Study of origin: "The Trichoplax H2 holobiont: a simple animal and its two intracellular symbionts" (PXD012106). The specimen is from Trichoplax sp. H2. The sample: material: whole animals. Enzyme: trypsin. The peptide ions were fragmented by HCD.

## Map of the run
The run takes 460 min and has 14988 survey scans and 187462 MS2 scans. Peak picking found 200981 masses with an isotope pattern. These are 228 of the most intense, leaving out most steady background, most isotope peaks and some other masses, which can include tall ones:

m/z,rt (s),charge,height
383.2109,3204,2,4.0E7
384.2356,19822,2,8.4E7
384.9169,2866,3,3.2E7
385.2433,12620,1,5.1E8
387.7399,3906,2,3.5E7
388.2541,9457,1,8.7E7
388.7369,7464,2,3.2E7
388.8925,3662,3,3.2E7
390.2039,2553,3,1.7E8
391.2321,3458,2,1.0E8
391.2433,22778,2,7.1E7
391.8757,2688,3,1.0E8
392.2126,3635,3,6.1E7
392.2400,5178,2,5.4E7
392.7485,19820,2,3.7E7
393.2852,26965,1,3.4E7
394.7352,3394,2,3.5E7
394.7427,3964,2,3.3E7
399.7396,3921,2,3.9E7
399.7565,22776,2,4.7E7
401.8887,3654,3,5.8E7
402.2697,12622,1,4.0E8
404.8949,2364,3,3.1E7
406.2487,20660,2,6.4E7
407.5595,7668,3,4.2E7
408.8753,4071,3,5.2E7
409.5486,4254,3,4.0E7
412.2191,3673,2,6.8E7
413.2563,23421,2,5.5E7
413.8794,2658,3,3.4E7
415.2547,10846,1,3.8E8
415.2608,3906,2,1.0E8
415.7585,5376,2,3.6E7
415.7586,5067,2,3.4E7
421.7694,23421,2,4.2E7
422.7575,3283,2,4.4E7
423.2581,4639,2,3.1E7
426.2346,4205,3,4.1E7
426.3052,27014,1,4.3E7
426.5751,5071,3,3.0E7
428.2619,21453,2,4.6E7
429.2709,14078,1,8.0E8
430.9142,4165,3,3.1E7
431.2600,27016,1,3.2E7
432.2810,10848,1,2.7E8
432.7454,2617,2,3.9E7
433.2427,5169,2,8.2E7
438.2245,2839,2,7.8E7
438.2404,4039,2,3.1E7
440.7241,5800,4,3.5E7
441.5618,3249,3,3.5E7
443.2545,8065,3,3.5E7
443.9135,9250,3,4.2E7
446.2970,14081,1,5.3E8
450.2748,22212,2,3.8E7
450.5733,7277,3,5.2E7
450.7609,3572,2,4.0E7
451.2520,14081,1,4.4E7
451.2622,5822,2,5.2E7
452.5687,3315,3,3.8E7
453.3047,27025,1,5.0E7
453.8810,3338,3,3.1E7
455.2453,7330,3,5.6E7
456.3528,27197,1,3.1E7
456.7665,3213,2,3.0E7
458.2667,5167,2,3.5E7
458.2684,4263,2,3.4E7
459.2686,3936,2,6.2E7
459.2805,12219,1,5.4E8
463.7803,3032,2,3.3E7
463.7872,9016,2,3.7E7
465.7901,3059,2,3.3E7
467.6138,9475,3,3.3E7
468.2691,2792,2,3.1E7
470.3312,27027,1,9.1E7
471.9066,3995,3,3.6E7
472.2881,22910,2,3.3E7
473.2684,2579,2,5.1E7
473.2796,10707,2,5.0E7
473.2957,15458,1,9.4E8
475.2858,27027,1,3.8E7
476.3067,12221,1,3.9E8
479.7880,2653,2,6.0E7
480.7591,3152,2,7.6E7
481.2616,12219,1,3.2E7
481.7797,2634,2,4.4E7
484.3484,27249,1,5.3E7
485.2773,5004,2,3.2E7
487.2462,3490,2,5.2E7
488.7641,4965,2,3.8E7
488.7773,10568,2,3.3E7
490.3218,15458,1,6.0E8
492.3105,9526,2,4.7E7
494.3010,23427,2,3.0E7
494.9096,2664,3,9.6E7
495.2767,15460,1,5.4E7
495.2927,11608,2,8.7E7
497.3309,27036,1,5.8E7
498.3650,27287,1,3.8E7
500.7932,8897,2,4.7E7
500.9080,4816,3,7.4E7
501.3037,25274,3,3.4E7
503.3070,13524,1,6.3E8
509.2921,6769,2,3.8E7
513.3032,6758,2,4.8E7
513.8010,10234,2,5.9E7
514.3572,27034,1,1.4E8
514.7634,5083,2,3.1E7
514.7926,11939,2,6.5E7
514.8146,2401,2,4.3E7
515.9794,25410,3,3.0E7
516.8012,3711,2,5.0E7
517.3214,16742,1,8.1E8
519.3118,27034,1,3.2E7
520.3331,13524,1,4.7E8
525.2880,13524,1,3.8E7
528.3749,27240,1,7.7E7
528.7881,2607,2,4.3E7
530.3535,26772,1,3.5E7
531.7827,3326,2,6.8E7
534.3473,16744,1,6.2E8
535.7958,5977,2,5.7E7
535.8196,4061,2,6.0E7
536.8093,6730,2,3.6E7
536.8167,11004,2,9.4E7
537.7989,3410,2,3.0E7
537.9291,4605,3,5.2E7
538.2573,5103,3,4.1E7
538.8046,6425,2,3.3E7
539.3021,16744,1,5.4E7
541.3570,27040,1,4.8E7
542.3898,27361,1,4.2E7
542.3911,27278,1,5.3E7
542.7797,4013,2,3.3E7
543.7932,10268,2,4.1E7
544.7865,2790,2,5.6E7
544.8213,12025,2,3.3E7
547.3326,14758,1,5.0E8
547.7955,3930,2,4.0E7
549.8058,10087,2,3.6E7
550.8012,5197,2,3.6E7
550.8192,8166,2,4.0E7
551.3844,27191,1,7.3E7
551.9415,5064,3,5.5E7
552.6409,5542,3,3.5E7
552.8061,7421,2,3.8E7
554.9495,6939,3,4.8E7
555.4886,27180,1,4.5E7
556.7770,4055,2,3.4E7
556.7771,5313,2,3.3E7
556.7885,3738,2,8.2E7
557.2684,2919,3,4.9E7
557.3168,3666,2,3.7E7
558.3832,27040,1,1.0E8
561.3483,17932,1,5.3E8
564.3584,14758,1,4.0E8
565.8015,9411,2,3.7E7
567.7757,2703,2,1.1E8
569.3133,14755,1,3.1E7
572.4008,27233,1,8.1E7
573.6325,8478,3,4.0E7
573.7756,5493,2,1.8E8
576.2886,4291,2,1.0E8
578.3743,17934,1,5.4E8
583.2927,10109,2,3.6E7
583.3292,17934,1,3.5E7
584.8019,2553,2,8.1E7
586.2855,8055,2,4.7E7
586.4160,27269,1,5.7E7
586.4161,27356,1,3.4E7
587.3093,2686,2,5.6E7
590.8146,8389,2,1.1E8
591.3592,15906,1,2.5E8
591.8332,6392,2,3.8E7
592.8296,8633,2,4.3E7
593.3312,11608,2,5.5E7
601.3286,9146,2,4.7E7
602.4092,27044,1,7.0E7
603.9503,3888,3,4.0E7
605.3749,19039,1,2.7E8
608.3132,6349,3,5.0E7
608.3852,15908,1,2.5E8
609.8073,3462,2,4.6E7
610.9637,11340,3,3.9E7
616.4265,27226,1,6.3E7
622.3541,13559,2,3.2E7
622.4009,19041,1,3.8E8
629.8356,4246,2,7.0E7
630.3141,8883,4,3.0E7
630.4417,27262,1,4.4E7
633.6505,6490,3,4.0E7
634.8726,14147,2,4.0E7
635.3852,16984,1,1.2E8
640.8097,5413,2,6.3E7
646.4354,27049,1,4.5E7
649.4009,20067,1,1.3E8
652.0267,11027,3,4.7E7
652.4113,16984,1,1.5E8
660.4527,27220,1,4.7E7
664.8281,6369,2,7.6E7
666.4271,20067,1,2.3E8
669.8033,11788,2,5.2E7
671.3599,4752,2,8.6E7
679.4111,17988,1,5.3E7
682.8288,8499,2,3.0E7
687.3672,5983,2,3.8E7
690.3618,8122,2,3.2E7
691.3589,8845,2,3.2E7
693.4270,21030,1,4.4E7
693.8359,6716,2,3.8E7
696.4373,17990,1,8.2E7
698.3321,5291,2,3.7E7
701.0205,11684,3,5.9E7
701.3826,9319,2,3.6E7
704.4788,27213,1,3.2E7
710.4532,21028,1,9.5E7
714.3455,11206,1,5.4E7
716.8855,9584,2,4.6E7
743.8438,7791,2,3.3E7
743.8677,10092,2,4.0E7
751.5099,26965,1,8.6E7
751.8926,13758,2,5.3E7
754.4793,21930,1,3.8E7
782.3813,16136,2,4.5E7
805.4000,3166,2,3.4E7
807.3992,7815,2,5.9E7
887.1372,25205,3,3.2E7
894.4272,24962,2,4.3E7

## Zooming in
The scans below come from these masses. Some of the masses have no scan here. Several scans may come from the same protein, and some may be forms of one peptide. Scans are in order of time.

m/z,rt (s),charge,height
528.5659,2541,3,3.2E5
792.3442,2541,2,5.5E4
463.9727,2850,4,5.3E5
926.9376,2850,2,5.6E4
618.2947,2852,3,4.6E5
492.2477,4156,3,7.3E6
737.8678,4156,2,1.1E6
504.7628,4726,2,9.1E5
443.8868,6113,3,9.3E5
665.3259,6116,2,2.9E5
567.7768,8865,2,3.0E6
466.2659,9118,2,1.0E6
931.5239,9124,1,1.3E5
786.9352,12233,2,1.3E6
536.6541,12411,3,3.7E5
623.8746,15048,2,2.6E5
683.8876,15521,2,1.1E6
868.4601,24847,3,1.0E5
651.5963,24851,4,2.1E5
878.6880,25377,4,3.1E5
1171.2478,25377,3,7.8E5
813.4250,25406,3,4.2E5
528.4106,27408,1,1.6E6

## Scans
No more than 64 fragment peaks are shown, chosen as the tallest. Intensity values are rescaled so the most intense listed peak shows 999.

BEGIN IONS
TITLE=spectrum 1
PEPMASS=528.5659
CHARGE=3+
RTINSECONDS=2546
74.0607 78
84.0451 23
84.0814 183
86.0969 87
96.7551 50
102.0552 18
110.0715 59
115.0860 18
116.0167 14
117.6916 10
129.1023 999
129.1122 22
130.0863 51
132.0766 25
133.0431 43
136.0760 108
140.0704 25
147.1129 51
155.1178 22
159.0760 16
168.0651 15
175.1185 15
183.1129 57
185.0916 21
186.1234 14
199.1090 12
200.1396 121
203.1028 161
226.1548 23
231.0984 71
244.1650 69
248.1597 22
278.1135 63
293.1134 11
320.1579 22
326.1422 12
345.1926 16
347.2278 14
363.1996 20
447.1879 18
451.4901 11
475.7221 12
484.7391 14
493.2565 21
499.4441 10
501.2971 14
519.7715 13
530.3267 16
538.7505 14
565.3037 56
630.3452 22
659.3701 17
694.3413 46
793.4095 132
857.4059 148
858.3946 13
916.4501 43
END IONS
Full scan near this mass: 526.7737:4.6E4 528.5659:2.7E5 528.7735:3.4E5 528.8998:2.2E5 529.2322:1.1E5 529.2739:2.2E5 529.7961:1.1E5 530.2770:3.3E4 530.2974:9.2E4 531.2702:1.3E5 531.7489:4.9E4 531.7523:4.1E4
Candidates:
  TEYNC[+57.0215]PC[+57.0215]ETGKPK (confidence 0.99)
Source protein: Elongation factor G, mitochondrial (TRIADDRAFT_50837, B3S7N0, Trichoplax adhaerens)
Fragment ions:
129.1023,y1-H2O
84.0814,Imm-K-NH3
203.1028,a2
136.0760,Imm-Y
74.0607,y1++
231.0984,b2
244.1650,y2
130.0863,y1-NH3
147.1129,y1
916.4501,y8
133.0431,Imm-C(cam)
84.0451,Imm-E-H2O
226.1548,y2-H2O
102.0552,Imm-E
659.3701,y6
530.3267,y5
538.7505,y9++
Further peaks fit a co-eluting peptide: AKYEAM[+15.9949]VTK, 2+, precursor 528.77. Ions: b2 200.1396, y2 248.1597, y3 347.2278, b3 363.1996, y5 565.3037, y6 694.3413, y7 857.4059

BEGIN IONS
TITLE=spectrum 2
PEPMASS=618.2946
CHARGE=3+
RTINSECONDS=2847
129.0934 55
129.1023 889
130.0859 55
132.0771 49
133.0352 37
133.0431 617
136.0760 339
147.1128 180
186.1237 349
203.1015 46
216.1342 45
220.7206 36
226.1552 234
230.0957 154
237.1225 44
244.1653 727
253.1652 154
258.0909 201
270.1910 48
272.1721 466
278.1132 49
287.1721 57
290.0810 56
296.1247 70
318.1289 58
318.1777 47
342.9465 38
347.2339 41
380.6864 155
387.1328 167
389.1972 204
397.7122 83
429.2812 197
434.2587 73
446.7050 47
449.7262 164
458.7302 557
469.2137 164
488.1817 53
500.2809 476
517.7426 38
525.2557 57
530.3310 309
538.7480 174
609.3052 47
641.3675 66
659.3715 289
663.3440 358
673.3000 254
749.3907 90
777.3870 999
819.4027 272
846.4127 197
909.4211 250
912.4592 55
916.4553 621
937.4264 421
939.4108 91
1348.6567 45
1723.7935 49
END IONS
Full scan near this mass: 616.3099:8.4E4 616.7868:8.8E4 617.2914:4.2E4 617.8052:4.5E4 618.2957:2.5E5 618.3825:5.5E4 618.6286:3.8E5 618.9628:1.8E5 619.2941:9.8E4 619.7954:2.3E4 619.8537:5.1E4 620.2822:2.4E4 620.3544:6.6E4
Relative to scan 1, the neutral mass is about 269.19 Da heavier. Shared peaks include that scan's y1, y2, y5, y6, y8 and y9++. Moved by the same mass: that scan's b2 to 500.2809 (b4 here).
Candidates:
  IRTEYNC[+57.0215]PC[+57.0215]ETGKPK (confidence 0.99)
Source protein: Elongation factor G, mitochondrial (TRIADDRAFT_50837, B3S7N0, Trichoplax adhaerens)
Fragment ions:
777.3870,b6
129.1023,y1-H2O
244.1653,y2
916.4553,y8
133.0431,Imm-C(cam)
458.7302,y8++
500.2809,b4
937.4264,b7
663.3440,b5
186.1237,b3++
136.0760,Imm-Y
530.3310,y5
659.3715,y6
819.4027,y7
673.3000,internal PC[+57.0215]ETGK
909.4211,a7
226.1552,y2-H2O
389.1972,b6++
258.0909,internal C[+57.0215]P
429.2812,y4
147.1128,y1
538.7480,y9++
387.1328,internal PC[+57.0215]E
449.7262,y8-H2O++
469.2137,b7++
380.6864,b6-NH3++
253.1652,b2-NH3
230.0957,internal C[+57.0215]P-CO
749.3907,a6
641.3675,y6-H2O
287.1721,internal TGK
290.0810,internal C[+57.0215]E
130.0859,y1-NH3
488.1817,internal PC[+57.0215]ET
278.1132,internal YN
270.1910,b2
517.7426,b8++

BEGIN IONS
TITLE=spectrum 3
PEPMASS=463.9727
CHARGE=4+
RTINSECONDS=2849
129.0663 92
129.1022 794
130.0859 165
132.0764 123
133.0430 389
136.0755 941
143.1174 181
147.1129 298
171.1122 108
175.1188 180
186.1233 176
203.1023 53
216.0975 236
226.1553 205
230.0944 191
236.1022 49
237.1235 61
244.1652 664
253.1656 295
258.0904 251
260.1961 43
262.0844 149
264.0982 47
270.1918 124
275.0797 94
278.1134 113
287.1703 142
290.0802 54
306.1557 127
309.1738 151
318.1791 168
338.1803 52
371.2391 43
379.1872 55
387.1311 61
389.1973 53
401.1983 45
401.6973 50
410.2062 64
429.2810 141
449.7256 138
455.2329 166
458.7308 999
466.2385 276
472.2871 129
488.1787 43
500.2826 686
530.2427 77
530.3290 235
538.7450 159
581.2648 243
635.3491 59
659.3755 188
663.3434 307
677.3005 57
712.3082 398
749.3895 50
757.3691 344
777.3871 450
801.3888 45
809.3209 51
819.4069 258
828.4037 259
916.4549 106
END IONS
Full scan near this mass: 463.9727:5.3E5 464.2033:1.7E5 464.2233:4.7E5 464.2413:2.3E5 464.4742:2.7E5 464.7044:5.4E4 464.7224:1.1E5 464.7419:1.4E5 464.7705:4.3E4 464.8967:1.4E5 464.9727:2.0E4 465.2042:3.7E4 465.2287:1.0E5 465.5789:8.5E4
The same neutral mass as scan 2, in a different charge state and at about the same time. Shared peaks include scan 2's y2, y4, y5, y6, y7, y8, y8++ and y9++.
Candidates:
  IRTEYNC[+57.0215]PC[+57.0215]ETGKPK (confidence 0.99)
Source protein: Elongation factor G, mitochondrial (TRIADDRAFT_50837, B3S7N0, Trichoplax adhaerens)
Fragment ions:
458.7308,y8++
136.0755,Imm-Y
129.1022,y1-H2O
500.2826,b4
244.1652,y2
777.3871,b6
133.0430,Imm-C(cam)
663.3434,b5
147.1129,y1
253.1656,b2-NH3
819.4069,y7
258.0904,internal C[+57.0215]P
530.3290,y5
226.1553,y2-H2O
230.0944,internal C[+57.0215]P-CO
659.3755,y6
186.1233,b3++
130.0859,y1-NH3
538.7450,y9++
262.0844,internal C[+57.0215]E-CO
287.1703,internal TGK
429.2810,y4
449.7256,y8-H2O++
472.2871,a4
306.1557,y8+++
270.1918,b2
278.1134,internal YN
916.4549,y8
275.0797,internal NC[+57.0215]
410.2062,y7++
387.1311,internal PC[+57.0215]E
635.3491,a5
677.3005,y11++
290.0802,internal C[+57.0215]E
389.1973,b6++
749.3895,a6
801.3888,y7-H2O
401.1983,y7-H2O++
371.2391,b3
488.1787,internal PC[+57.0215]ET

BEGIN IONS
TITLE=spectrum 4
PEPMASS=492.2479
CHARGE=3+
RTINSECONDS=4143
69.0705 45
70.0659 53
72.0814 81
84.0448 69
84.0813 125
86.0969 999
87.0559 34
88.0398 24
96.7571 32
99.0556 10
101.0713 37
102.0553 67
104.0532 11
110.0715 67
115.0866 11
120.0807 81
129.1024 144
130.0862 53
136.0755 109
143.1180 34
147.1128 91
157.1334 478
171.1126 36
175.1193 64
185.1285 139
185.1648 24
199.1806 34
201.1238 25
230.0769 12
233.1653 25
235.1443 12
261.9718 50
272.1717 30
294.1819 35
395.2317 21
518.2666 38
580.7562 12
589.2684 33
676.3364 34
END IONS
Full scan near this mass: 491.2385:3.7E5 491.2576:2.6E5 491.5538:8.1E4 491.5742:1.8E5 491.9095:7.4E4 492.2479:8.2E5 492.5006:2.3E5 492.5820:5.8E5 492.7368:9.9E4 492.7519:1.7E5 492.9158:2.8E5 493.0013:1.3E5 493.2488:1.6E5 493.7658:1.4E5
Candidates:
  AIIGSDNQSGHTFK (confidence 0.90)
Source protein: Serpin domain-containing protein (TRIADDRAFT_63332, B3S279, Trichoplax adhaerens)
Fragment ions:
86.0969,Imm-L/I
157.1334,a2
129.1024,y1-H2O
185.1285,b2
84.0813,Imm-K-NH3
147.1128,y1
120.0807,Imm-F
84.0448,Imm-Q-NH3
110.0715,Imm-H
130.0862,y1-NH3
101.0713,Imm-Q
171.1126,internal IG
294.1819,y2
676.3364,y6
87.0559,Imm-N
143.1180,internal IG-CO
589.2684,y11++
88.0398,Imm-D
395.2317,y3
580.7562,y11-NH3++
230.0769,internal DN

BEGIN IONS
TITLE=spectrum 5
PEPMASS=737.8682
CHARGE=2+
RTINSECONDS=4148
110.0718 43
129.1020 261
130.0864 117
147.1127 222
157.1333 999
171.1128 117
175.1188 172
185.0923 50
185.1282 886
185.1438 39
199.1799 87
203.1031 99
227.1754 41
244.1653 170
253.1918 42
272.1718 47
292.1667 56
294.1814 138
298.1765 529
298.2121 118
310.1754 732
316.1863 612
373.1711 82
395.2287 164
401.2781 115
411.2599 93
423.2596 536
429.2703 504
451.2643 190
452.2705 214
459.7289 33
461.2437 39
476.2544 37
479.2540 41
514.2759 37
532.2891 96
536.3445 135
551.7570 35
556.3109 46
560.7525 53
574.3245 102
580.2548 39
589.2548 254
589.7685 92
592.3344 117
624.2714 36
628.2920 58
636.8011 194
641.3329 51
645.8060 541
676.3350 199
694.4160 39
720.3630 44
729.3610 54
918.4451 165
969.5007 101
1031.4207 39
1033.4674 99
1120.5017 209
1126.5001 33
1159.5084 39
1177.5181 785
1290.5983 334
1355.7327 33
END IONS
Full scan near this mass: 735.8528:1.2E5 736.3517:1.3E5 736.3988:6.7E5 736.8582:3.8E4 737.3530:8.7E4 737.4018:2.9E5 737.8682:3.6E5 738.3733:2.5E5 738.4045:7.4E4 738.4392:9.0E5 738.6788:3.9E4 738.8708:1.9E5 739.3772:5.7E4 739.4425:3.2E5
The same neutral mass as scan 4, in a different charge state and at about the same time. Recurring here: that scan's b2, y1, y2, y3 and y6.
Candidates:
  AIIGSDNQSGHTFK (confidence 0.99)
Source protein: Serpin domain-containing protein (TRIADDRAFT_63332, B3S279, Trichoplax adhaerens)
Fragment ions:
157.1333,a2
185.1282,b2
1177.5181,y11
645.8060,y12++
1290.5983,y12
129.1020,y1-H2O
147.1127,y1
1120.5017,y10
676.3350,y6
636.8011,y12-H2O++
918.4451,y8
395.2287,y3
294.1814,y2
298.2121,b3
171.1128,internal IG
130.0864,y1-NH3
1033.4674,y9
532.2891,y4
199.1799,internal II-CO
373.1711,internal IGSD
729.3610,p-NH3++
560.7525,y10++
110.0718,Imm-H
227.1754,internal II
580.2548,y11-H2O++
1159.5084,y11-H2O
514.2759,y4-H2O
551.7570,y10-H2O++
459.7289,y8++

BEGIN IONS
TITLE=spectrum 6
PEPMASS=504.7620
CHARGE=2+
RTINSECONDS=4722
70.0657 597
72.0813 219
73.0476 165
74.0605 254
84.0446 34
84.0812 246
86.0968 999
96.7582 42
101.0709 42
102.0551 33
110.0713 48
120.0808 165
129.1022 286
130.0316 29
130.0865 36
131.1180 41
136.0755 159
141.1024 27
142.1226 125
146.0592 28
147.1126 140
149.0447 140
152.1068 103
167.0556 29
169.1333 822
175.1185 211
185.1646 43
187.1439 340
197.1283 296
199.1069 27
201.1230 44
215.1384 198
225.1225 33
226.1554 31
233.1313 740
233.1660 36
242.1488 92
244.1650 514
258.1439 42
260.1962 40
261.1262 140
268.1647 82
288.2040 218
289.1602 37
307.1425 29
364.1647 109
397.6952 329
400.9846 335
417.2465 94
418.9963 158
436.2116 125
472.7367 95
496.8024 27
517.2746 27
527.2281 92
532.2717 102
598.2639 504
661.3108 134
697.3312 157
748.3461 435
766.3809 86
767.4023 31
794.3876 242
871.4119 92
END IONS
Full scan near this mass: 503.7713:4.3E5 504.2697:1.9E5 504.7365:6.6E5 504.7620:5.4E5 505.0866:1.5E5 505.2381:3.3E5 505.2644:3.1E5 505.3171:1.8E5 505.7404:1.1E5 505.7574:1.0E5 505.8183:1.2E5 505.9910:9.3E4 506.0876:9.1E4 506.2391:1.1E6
Candidates:
  LTPVAYGC[+57.0215]K (confidence 0.99)
Source protein: 6-phosphofructo-2-kinase domain-containing protein (TRIADDRAFT_24566, B3RUK8, Trichoplax adhaerens)
Fragment ions:
86.0968,Imm-L/I
70.0657,Imm-P
598.2639,y5
187.1439,a2
397.6952,y7++
197.1283,b2-H2O
129.1022,y1-H2O
74.0605,Imm-T
84.0812,Imm-K-NH3
794.3876,y7
72.0813,Imm-V
215.1384,b2
136.0755,Imm-Y
697.3312,y6
147.1126,y1
364.1647,y3
527.2281,y4
268.1647,internal PVA
130.0865,y1-NH3
307.1425,y2
Further peaks fit a co-eluting peptide: M[+15.9949]LSEDELR, 2+, precursor 504.74. Ions: y1 175.1185, b2 261.1262, y2 288.2040, y3 417.2465, y4 532.2717, y5 661.3108, y6 748.3461

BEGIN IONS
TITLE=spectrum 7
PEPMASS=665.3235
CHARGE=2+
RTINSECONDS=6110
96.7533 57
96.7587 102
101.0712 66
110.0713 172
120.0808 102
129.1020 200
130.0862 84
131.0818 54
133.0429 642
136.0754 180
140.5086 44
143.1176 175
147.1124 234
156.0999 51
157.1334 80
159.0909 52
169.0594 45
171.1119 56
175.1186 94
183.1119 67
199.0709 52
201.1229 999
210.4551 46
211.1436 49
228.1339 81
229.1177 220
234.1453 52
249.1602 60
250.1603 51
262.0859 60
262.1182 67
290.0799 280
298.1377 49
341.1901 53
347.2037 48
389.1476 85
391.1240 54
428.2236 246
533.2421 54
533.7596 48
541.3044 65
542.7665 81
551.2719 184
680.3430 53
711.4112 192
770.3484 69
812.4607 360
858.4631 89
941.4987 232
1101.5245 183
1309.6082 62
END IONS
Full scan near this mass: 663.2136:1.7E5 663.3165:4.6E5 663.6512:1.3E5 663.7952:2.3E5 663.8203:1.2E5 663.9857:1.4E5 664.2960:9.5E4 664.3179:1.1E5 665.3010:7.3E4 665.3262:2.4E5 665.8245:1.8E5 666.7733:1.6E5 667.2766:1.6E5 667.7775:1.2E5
Candidates:
  DIC[+57.0215]ETGIISGHK (confidence 0.90)
Source protein: Elongation factor G, mitochondrial (TRIADDRAFT_50837, B3S7N0, Trichoplax adhaerens)
Fragment ions:
201.1229,a2
133.0429,Imm-C(cam)
812.4607,y8
290.0799,internal C[+57.0215]E
428.2236,y4
147.1124,y1
941.4987,y9
229.1177,b2
129.1020,y1-H2O
711.4112,y7
551.2719,y10++
1101.5245,y10
143.1176,internal GI-CO
110.0713,Imm-H
389.1476,b3
130.0862,y1-NH3
541.3044,y5
262.0859,internal C[+57.0215]E-CO
171.1119,internal GI
391.1240,internal C[+57.0215]ET
341.1901,y3
347.2037,y7-H2O++

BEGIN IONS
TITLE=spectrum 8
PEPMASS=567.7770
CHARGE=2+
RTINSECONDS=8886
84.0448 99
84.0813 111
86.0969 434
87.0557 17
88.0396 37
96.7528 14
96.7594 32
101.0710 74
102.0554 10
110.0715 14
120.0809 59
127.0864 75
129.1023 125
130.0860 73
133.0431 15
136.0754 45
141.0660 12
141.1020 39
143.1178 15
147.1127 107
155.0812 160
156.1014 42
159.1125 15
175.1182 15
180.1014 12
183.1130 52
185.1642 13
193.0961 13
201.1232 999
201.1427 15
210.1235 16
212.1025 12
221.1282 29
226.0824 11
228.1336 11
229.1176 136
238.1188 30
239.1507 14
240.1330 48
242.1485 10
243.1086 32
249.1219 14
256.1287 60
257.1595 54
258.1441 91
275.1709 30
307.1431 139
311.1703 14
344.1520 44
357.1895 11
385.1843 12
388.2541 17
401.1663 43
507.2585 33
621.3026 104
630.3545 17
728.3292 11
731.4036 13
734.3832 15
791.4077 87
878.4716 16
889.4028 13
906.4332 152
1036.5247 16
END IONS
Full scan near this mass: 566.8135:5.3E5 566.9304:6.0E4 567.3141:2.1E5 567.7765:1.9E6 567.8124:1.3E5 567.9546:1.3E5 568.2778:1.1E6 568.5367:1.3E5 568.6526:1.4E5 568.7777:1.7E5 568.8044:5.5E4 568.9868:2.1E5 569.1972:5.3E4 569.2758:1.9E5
Candidates:
  DIDGINSLC[+57.0215]K (confidence 0.99)
Source protein: Serpin domain-containing protein (TRIADDRAFT_63332, B3S279, Trichoplax adhaerens)
Fragment ions:
201.1232,a2
86.0969,Imm-L/I
906.4332,y8
307.1431,y2
229.1176,b2
129.1023,y1-H2O
84.0813,Imm-K-NH3
147.1127,y1
621.3026,y5
791.4077,y7
130.0860,y1-NH3
401.1663,b4
88.0396,a1
507.2585,y4
87.0557,Imm-N
133.0431,Imm-C(cam)
734.3832,y6
889.4028,y8-NH3
228.1336,internal IN

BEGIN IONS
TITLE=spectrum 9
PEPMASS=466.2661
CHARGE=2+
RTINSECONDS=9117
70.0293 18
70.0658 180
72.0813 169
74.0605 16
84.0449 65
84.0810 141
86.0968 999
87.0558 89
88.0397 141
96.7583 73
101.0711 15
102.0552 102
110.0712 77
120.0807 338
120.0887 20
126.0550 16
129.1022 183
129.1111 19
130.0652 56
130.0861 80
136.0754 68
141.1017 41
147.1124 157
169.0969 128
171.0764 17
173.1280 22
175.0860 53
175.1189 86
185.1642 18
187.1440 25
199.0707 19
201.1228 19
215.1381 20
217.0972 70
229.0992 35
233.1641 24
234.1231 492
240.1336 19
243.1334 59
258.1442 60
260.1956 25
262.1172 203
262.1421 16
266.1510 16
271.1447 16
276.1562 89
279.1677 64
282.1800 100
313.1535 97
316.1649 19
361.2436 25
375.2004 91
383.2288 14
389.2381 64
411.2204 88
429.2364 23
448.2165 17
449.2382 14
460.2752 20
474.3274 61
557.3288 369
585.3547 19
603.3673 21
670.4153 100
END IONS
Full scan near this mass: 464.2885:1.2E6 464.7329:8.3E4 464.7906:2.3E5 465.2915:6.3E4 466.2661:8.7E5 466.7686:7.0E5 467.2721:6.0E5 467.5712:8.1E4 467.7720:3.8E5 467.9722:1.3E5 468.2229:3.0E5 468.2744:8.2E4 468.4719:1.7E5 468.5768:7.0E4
Candidates:
  NFIPAIEK (confidence 0.99)
Source protein: Elongation factor G, mitochondrial (TRIADDRAFT_50837, B3S7N0, Trichoplax adhaerens)
Fragment ions:
86.0968,Imm-L/I
234.1231,a2
557.3288,y5
120.0807,Imm-F
262.1172,b2
129.1022,y1-H2O
70.0658,Imm-P
147.1124,y1
84.0810,Imm-K-NH3
169.0969,internal PA
102.0552,Imm-E
282.1800,internal IPA
670.4153,y6
375.2004,b3
87.0558,a1
276.1562,y2
411.2204,internal PAIE
130.0861,y1-NH3
84.0449,Imm-E-H2O
279.1677,y5++
389.2381,y3
258.1442,y2-H2O
243.1334,internal IE
141.1017,internal PA-CO
460.2752,y4
215.1381,internal IE-CO

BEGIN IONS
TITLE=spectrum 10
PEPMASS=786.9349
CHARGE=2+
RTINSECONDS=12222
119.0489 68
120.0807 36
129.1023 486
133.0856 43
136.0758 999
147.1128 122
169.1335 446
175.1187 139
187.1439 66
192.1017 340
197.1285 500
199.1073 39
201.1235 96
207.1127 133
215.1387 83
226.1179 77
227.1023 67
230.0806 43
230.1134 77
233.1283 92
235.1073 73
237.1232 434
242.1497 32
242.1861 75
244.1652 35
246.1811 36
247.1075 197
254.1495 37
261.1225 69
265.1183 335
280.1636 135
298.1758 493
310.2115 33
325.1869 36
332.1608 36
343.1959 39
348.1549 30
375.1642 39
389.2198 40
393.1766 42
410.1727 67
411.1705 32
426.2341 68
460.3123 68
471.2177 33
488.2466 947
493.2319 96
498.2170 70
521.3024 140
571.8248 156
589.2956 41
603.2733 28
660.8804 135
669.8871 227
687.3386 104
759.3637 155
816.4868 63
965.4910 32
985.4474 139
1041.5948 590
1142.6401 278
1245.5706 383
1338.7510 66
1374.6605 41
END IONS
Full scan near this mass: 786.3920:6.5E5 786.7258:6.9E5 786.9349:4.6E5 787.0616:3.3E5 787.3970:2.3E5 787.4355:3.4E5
Candidates:
  YAPVTPQLQDTLVK (confidence 0.99)
Source protein: Elongation factor G, mitochondrial (TRIADDRAFT_50837, B3S7N0, Trichoplax adhaerens)
Fragment ions:
136.0758,Imm-Y
1041.5948,y9
298.1758,internal PVT
129.1023,y1-H2O
1142.6401,y10
669.8871,y12++
571.8248,y10++
521.3024,y9++
280.1636,internal PVT-H2O
660.8804,y12-H2O++
207.1127,a2
147.1128,y1
235.1073,b2
426.2341,internal VTPQ
460.3123,y4
1338.7510,y12
816.4868,y7
246.1811,y2
332.1608,b3

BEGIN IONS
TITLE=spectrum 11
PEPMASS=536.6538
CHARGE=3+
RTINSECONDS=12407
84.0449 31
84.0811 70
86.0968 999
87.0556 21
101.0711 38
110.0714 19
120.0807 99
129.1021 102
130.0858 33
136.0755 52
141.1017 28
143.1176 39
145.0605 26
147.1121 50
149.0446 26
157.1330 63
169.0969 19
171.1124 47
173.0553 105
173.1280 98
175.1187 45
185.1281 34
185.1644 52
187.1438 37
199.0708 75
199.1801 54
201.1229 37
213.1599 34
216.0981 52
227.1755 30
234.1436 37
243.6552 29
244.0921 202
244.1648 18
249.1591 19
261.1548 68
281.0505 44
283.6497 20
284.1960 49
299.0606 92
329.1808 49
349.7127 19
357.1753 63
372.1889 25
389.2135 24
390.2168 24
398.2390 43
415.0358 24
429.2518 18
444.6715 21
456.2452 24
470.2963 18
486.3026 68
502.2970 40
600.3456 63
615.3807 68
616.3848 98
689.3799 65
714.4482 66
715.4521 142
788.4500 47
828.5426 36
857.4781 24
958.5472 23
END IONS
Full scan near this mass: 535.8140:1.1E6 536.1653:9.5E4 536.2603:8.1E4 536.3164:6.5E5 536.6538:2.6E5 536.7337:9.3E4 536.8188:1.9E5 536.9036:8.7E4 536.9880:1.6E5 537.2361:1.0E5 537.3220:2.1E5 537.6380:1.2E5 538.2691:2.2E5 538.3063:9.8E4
Candidates:
  IKDLIPASGINPLTR (confidence 0.90)
Source protein: Serpin domain-containing protein (TRIADDRAFT_63332, B3S279, Trichoplax adhaerens)
Fragment ions:
86.0968,Imm-L/I
84.0811,Imm-K-NH3
486.3026,y4
600.3456,y5
216.0981,internal ASG
329.1808,internal ASGI
175.1187,y1
243.6552,y4++
372.1889,internal SGIN
857.4781,y8
456.2452,y9-NH3++
87.0556,Imm-N
470.2963,b4

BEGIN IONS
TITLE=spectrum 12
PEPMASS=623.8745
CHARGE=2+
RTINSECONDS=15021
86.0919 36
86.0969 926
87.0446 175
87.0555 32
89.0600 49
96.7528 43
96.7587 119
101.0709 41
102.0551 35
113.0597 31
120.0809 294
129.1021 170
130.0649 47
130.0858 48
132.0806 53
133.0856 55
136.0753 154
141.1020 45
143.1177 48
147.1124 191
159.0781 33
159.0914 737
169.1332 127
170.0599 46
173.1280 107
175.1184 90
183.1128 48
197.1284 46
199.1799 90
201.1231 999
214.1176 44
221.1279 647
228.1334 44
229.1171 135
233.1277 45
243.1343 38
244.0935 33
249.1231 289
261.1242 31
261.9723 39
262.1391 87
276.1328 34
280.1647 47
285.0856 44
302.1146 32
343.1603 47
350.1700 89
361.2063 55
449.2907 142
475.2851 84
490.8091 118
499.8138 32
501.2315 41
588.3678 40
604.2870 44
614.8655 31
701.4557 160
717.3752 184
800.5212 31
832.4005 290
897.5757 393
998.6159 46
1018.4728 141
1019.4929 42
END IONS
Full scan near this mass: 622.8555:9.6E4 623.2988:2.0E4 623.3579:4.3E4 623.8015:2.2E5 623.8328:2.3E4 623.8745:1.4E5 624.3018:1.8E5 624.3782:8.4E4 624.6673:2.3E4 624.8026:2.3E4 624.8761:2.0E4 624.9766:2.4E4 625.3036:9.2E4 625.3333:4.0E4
Candidates:
  TFTPVLLGSALK (confidence 0.99)
Source protein: Elongation factor G, mitochondrial (TRIADDRAFT_50837, B3S7N0, Trichoplax adhaerens)
Fragment ions:
86.0969,Imm-L/I
221.1279,a2
897.5757,y9
120.0809,Imm-F
249.1231,b2
147.1124,y1
129.1021,y1-H2O
701.4557,y7
449.2907,y9++
169.1332,internal PV-CO
490.8091,y10-H2O++
350.1700,b3
475.2851,y5
130.0858,y1-NH3
998.6159,y10
197.1284,internal PV
588.3678,y6
499.8138,y10++
800.5212,y8
614.8655,p-H2O++

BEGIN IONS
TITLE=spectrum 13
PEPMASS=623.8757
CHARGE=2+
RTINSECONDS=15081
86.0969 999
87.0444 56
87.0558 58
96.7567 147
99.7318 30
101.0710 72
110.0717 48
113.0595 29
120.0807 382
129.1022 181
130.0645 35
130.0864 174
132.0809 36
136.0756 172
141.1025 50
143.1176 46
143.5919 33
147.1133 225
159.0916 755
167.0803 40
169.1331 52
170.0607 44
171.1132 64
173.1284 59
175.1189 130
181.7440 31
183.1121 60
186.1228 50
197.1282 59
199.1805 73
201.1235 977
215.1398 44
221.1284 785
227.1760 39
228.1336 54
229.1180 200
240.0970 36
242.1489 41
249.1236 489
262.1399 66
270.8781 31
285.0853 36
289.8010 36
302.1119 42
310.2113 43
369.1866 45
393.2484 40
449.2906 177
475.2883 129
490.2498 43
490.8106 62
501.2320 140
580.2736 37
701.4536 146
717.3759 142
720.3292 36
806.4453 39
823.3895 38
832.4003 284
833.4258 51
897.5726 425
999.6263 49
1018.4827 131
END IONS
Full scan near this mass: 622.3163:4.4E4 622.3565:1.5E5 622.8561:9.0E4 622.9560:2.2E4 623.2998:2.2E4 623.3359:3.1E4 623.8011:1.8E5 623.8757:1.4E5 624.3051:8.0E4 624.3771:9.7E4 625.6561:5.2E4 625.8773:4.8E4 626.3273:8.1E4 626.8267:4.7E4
The same precursor as scan 12. Recurring here: scan 12's b2, y1, y5, y7, y9 and y9++.
Candidates:
  TFTPVLLGSALK (confidence 0.90)
Source protein: Elongation factor G, mitochondrial (TRIADDRAFT_50837, B3S7N0, Trichoplax adhaerens)
Fragment ions:
86.0969,Imm-L/I
221.1284,a2
249.1236,b2
897.5726,y9
120.0807,Imm-F
147.1133,y1
129.1022,y1-H2O
449.2906,y9++
130.0864,y1-NH3
701.4536,y7
475.2883,y5
199.1805,internal LL-CO
171.1132,internal LG
490.8106,y10-H2O++
197.1282,internal PV
169.1331,internal PV-CO
143.1176,internal LG-CO
310.2113,internal PVL
227.1760,internal LL
Further peaks fit a co-eluting peptide: DLWDLNEVDK, 2+, precursor 623.80. Ions: b2 229.1180, y2 262.1399, y4 490.2498, y6 717.3759, y7 832.4003, y8 1018.4827

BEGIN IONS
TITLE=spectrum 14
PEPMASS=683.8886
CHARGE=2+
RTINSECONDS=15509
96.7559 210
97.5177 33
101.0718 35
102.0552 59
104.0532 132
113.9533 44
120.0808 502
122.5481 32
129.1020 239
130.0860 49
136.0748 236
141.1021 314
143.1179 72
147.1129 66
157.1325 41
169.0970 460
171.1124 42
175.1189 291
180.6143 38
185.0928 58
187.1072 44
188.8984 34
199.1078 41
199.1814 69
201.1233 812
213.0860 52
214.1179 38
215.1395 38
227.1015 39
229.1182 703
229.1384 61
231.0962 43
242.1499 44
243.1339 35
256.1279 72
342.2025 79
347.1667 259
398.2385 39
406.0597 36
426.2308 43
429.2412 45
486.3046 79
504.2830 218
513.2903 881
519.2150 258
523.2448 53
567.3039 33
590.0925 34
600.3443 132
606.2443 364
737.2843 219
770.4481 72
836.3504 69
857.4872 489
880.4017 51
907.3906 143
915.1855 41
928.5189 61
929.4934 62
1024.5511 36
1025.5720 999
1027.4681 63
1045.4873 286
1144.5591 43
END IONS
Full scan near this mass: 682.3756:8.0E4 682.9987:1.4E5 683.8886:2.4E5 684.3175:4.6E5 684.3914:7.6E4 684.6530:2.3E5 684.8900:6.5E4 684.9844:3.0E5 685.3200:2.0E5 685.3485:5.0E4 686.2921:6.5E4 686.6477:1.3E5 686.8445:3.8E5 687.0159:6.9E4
Relative to scan 11, this peptide measures about 241.18 Da lighter. Shared peaks include that scan's y1, y4, y5 and y8. Shifted by that mass: scan 11's b4 to 229.1182 (b2 here).
Candidates:
  DLIPASGINPLTR (confidence 0.99)
Source protein: Serpin domain-containing protein (TRIADDRAFT_63332, B3S279, Trichoplax adhaerens)
Fragment ions:
1025.5720,y10
513.2903,y10++
201.1233,a2
229.1182,b2
857.4872,y8
169.0970,internal PA
141.1021,internal PA-CO
175.1189,y1
504.2830,y10-H2O++
600.3443,y5
486.3046,y4
342.2025,b3
256.1279,internal PAS
143.1179,internal GI-CO
770.4481,y7
928.5189,y9
429.2412,y8++
171.1124,internal GI
215.1395,internal LT

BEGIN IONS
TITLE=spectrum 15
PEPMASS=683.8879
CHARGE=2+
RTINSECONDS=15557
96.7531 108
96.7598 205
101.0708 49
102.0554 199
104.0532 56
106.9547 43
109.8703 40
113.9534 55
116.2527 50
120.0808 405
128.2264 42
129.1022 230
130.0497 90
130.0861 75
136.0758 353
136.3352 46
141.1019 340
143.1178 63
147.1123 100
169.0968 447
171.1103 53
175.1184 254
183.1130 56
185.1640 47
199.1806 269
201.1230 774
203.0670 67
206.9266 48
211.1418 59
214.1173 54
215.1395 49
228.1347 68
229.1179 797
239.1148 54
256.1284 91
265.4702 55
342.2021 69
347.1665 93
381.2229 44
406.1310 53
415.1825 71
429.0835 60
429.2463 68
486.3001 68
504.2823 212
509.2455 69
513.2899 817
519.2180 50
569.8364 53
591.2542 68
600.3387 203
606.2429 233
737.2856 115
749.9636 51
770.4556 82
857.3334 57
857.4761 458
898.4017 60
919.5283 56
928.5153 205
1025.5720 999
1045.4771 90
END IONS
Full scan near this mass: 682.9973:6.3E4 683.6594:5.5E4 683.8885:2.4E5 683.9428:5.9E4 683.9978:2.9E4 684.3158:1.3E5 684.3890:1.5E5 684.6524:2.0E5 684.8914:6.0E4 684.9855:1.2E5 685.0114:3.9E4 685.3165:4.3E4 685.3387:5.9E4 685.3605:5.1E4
The same precursor as scan 14. Shared peaks include that scan's y4, y5, y7, y8, y8++, y9, y10 and y10++.
Candidates:
  DLIPASGINPLTR (confidence 0.99)
Source protein: Serpin domain-containing protein (TRIADDRAFT_63332, B3S279, Trichoplax adhaerens)
Fragment ions:
1025.5720,y10
513.2899,y10++
229.1179,b2
201.1230,a2
857.4761,y8
169.0968,internal PA
141.1019,internal PA-CO
175.1184,y1
504.2823,y10-H2O++
928.5153,y9
600.3387,y5
256.1284,internal PAS
770.4556,y7
342.2021,b3
486.3001,y4
429.2463,y8++
228.1347,internal IN
211.1418,internal IP
569.8364,y11++
215.1395,internal LT

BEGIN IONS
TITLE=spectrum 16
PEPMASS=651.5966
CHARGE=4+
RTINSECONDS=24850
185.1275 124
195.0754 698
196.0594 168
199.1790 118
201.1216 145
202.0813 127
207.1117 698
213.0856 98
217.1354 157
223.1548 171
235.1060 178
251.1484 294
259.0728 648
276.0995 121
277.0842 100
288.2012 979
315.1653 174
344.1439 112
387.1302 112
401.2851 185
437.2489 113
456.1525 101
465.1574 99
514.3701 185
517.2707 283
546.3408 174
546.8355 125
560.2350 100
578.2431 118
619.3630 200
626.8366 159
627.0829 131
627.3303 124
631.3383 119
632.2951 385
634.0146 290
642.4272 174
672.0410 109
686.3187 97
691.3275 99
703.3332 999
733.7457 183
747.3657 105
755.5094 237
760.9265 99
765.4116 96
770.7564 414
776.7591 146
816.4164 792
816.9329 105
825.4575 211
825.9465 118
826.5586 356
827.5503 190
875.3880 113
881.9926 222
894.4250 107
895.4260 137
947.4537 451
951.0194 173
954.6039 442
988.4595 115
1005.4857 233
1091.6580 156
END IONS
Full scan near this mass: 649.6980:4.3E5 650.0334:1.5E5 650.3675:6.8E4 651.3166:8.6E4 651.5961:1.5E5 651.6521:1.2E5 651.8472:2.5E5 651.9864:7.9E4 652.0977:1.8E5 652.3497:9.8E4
Candidates:
  EM[+15.9949]QSVLHIESDNIHQALQIILR (confidence 0.99)
Source protein: Serpin domain-containing protein (TRIADDRAFT_63332, B3S279, Trichoplax adhaerens)
Fragment ions:
288.2012,y2
259.0728,b2-H2O
954.6039,y8
634.0146,y16+++
755.5094,y6
881.9926,y15++
825.4575,y14++
514.3701,y4
401.2851,y3
733.7457,y19+++
546.3408,y9++
642.4272,y5
315.1653,internal QSV
1091.6580,y9
437.2489,internal SVLH
387.1302,b3-H2O
816.9329,y14-NH3++
277.0842,b2
760.9265,y13++
213.0856,b2-CH4SO
686.3187,b6-H2O
Further peaks fit a co-eluting peptide: SFDDLLSNLMLADNDIR, 3+, precursor 651.32. Ions: b2 235.1060, b4 465.1574, y4 517.2707, b5 578.2431, y5 632.2951, b6 691.3275, y6 703.3332, y7 816.4164, y8 947.4537, b9 1005.4857

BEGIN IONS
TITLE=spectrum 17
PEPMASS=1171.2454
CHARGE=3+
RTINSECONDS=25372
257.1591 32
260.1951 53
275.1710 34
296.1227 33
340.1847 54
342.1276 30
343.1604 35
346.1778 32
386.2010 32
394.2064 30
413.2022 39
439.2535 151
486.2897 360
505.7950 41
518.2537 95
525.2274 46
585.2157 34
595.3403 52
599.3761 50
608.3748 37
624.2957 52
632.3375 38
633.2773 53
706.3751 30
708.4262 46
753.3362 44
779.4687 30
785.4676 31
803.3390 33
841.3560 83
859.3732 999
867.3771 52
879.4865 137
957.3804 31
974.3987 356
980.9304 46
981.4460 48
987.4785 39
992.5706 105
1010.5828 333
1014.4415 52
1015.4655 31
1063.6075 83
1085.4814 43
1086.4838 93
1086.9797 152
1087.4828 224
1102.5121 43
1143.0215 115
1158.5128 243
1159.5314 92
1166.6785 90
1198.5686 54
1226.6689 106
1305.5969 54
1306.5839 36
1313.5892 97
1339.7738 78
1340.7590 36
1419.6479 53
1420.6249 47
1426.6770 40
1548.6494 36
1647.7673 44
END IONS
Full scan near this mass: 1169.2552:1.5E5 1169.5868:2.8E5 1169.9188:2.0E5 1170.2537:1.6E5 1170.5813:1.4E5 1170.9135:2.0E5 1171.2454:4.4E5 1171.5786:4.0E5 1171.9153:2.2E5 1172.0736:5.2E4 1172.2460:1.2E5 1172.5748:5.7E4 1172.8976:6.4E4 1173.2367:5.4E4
Candidates:
  GVQPLLDGVLAYLPNPSEVENFALDPEDNEQK at M+1 (confidence 0.95)
Source protein: Elongation factor G, mitochondrial (TRIADDRAFT_50837, B3S7N0, Trichoplax adhaerens)
Fragment ions:
859.3732,y7
974.3987,y8
1158.5128,y10
1087.4828,y9
1086.9797,y19++ M+1
439.2535,internal PLLD
879.4865,b9
1143.0215,y20++
1226.6689,b12
992.5706,b10
518.2537,y4
1086.4838,y19++
841.3560,y7-H2O
1063.6075,b11
1305.5969,y11
633.2773,y5
1419.6479,y12
624.2957,internal PNPSEV
595.3403,internal PLLDGV
980.9304,y17++
525.2274,internal PNPSE
413.2022,internal PSEV
608.3748,b6
1548.6494,y13
343.1604,internal VEN
275.1710,y2
386.2010,y3-H2O
257.1591,a3
957.3804,y8-NH3
706.3751,b7-NH3
342.1276,internal DPE

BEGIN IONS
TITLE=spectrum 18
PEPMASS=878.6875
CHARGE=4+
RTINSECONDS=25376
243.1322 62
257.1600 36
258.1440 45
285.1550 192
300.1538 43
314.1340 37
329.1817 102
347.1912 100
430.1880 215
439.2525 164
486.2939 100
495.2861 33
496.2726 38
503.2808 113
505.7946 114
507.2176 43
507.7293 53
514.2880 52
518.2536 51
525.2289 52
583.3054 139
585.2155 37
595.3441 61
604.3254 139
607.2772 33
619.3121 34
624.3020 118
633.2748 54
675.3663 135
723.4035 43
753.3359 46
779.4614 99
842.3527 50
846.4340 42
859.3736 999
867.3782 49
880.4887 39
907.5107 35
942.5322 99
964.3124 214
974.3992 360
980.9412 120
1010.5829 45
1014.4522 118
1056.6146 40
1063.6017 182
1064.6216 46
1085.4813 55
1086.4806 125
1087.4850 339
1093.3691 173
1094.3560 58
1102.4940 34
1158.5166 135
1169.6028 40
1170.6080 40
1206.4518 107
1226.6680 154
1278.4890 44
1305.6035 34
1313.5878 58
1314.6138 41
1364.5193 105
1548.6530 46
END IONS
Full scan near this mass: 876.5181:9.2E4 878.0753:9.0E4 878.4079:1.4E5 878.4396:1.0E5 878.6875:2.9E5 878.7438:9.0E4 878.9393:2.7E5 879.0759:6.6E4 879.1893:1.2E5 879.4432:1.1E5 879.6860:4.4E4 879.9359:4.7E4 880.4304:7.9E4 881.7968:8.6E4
Candidates:
  GVQPLLDGVLAYLPNPSEVENFALDPEDNEQK at M+1 (confidence 0.90)
Source protein: Elongation factor G, mitochondrial (TRIADDRAFT_50837, B3S7N0, Trichoplax adhaerens)
Fragment ions:
859.3736,y7
974.3992,y8
1087.4850,y9
430.1880,y7++
285.1550,b3
1063.6017,b11
439.2525,internal PLLD
1226.6680,b12
1158.5166,y10
1086.4806,y19++
980.9412,y17++
595.3441,internal PLLDGV
633.2748,y5
525.2289,internal PNPSE
518.2536,y4
842.3527,y7-NH3
1548.6530,y13
258.1440,y2-NH3
300.1538,internal ALD
723.4035,b7
496.2726,internal PLLDG
314.1340,internal PSE
257.1600,a3
1305.6035,y11
495.2861,b5

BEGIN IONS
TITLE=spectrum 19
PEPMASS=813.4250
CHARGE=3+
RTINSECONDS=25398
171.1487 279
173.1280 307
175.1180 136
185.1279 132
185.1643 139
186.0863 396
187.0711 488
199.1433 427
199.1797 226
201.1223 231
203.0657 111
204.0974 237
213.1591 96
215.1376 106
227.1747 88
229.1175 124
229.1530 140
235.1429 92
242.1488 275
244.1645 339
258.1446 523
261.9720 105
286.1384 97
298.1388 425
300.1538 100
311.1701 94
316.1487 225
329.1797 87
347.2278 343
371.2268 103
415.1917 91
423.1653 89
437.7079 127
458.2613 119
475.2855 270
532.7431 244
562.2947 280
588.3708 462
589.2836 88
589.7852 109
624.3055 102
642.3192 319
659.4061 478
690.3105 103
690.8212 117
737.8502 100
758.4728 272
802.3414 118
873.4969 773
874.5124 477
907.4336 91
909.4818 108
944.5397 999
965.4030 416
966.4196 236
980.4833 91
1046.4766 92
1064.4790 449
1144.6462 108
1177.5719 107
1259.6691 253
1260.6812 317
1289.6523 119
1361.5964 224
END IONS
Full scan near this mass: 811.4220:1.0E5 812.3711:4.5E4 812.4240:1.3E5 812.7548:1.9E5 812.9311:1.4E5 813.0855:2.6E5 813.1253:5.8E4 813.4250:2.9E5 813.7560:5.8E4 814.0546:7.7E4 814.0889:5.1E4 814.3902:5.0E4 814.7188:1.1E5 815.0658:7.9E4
Candidates: no confident match

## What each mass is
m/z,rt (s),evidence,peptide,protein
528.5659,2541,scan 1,TEYNC[+57.0215]PC[+57.0215]ETGKPK,"Elongation factor G, mitochondrial (B3S7N0)"
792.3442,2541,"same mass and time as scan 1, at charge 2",TEYNC[+57.0215]PC[+57.0215]ETGKPK,"Elongation factor G, mitochondrial (B3S7N0)"
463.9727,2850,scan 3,IRTEYNC[+57.0215]PC[+57.0215]ETGKPK,"Elongation factor G, mitochondrial (B3S7N0)"
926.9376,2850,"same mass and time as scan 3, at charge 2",IRTEYNC[+57.0215]PC[+57.0215]ETGKPK,"Elongation factor G, mitochondrial (B3S7N0)"
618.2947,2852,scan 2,IRTEYNC[+57.0215]PC[+57.0215]ETGKPK,"Elongation factor G, mitochondrial (B3S7N0)"
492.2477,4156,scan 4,AIIGSDNQSGHTFK,Serpin domain-containing protein (B3S279)
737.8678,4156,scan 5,AIIGSDNQSGHTFK,Serpin domain-containing protein (B3S279)
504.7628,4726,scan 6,LTPVAYGC[+57.0215]K,6-phosphofructo-2-kinase domain-containing protein (B3RUK8)
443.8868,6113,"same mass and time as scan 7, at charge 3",DIC[+57.0215]ETGIISGHK,"Elongation factor G, mitochondrial (B3S7N0)"
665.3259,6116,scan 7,DIC[+57.0215]ETGIISGHK,"Elongation factor G, mitochondrial (B3S7N0)"
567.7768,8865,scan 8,DIDGINSLC[+57.0215]K,Serpin domain-containing protein (B3S279)
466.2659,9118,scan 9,NFIPAIEK,"Elongation factor G, mitochondrial (B3S7N0)"
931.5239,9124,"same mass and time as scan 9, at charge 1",NFIPAIEK,"Elongation factor G, mitochondrial (B3S7N0)"
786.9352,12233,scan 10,YAPVTPQLQDTLVK,"Elongation factor G, mitochondrial (B3S7N0)"
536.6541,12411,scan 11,IKDLIPASGINPLTR,Serpin domain-containing protein (B3S279)
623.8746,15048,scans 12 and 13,TFTPVLLGSALK,"Elongation factor G, mitochondrial (B3S7N0)"
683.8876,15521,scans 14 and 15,DLIPASGINPLTR,Serpin domain-containing protein (B3S279)
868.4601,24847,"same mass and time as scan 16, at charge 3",EM[+15.9949]QSVLHIESDNIHQALQIILR,Serpin domain-containing protein (B3S279)
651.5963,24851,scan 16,EM[+15.9949]QSVLHIESDNIHQALQIILR,Serpin domain-containing protein (B3S279)
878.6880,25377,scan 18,GVQPLLDGVLAYLPNPSEVENFALDPEDNEQK at M+1,"Elongation factor G, mitochondrial (B3S7N0)"
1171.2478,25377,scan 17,GVQPLLDGVLAYLPNPSEVENFALDPEDNEQK at M+1,"Elongation factor G, mitochondrial (B3S7N0)"
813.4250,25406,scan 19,no label,-
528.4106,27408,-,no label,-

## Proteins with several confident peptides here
- Scans 1, 2, 3, 7, 9, 10, 12, 13, 17 and 18: 7 peptides of Elongation factor G, mitochondrial (TRIADDRAFT_50837, B3S7N0, Trichoplax adhaerens). These scans cover residues 258-269, 272-303, 471-485, 544-551, 555-566 and 683-696 of its 708 residues.
- Scans 4, 5, 8, 11, 14, 15 and 16: 5 peptides of Serpin domain-containing protein (TRIADDRAFT_63332, B3S279, Trichoplax adhaerens). These scans cover residues 32-67, 123-137 and 214-223 of its 356 residues.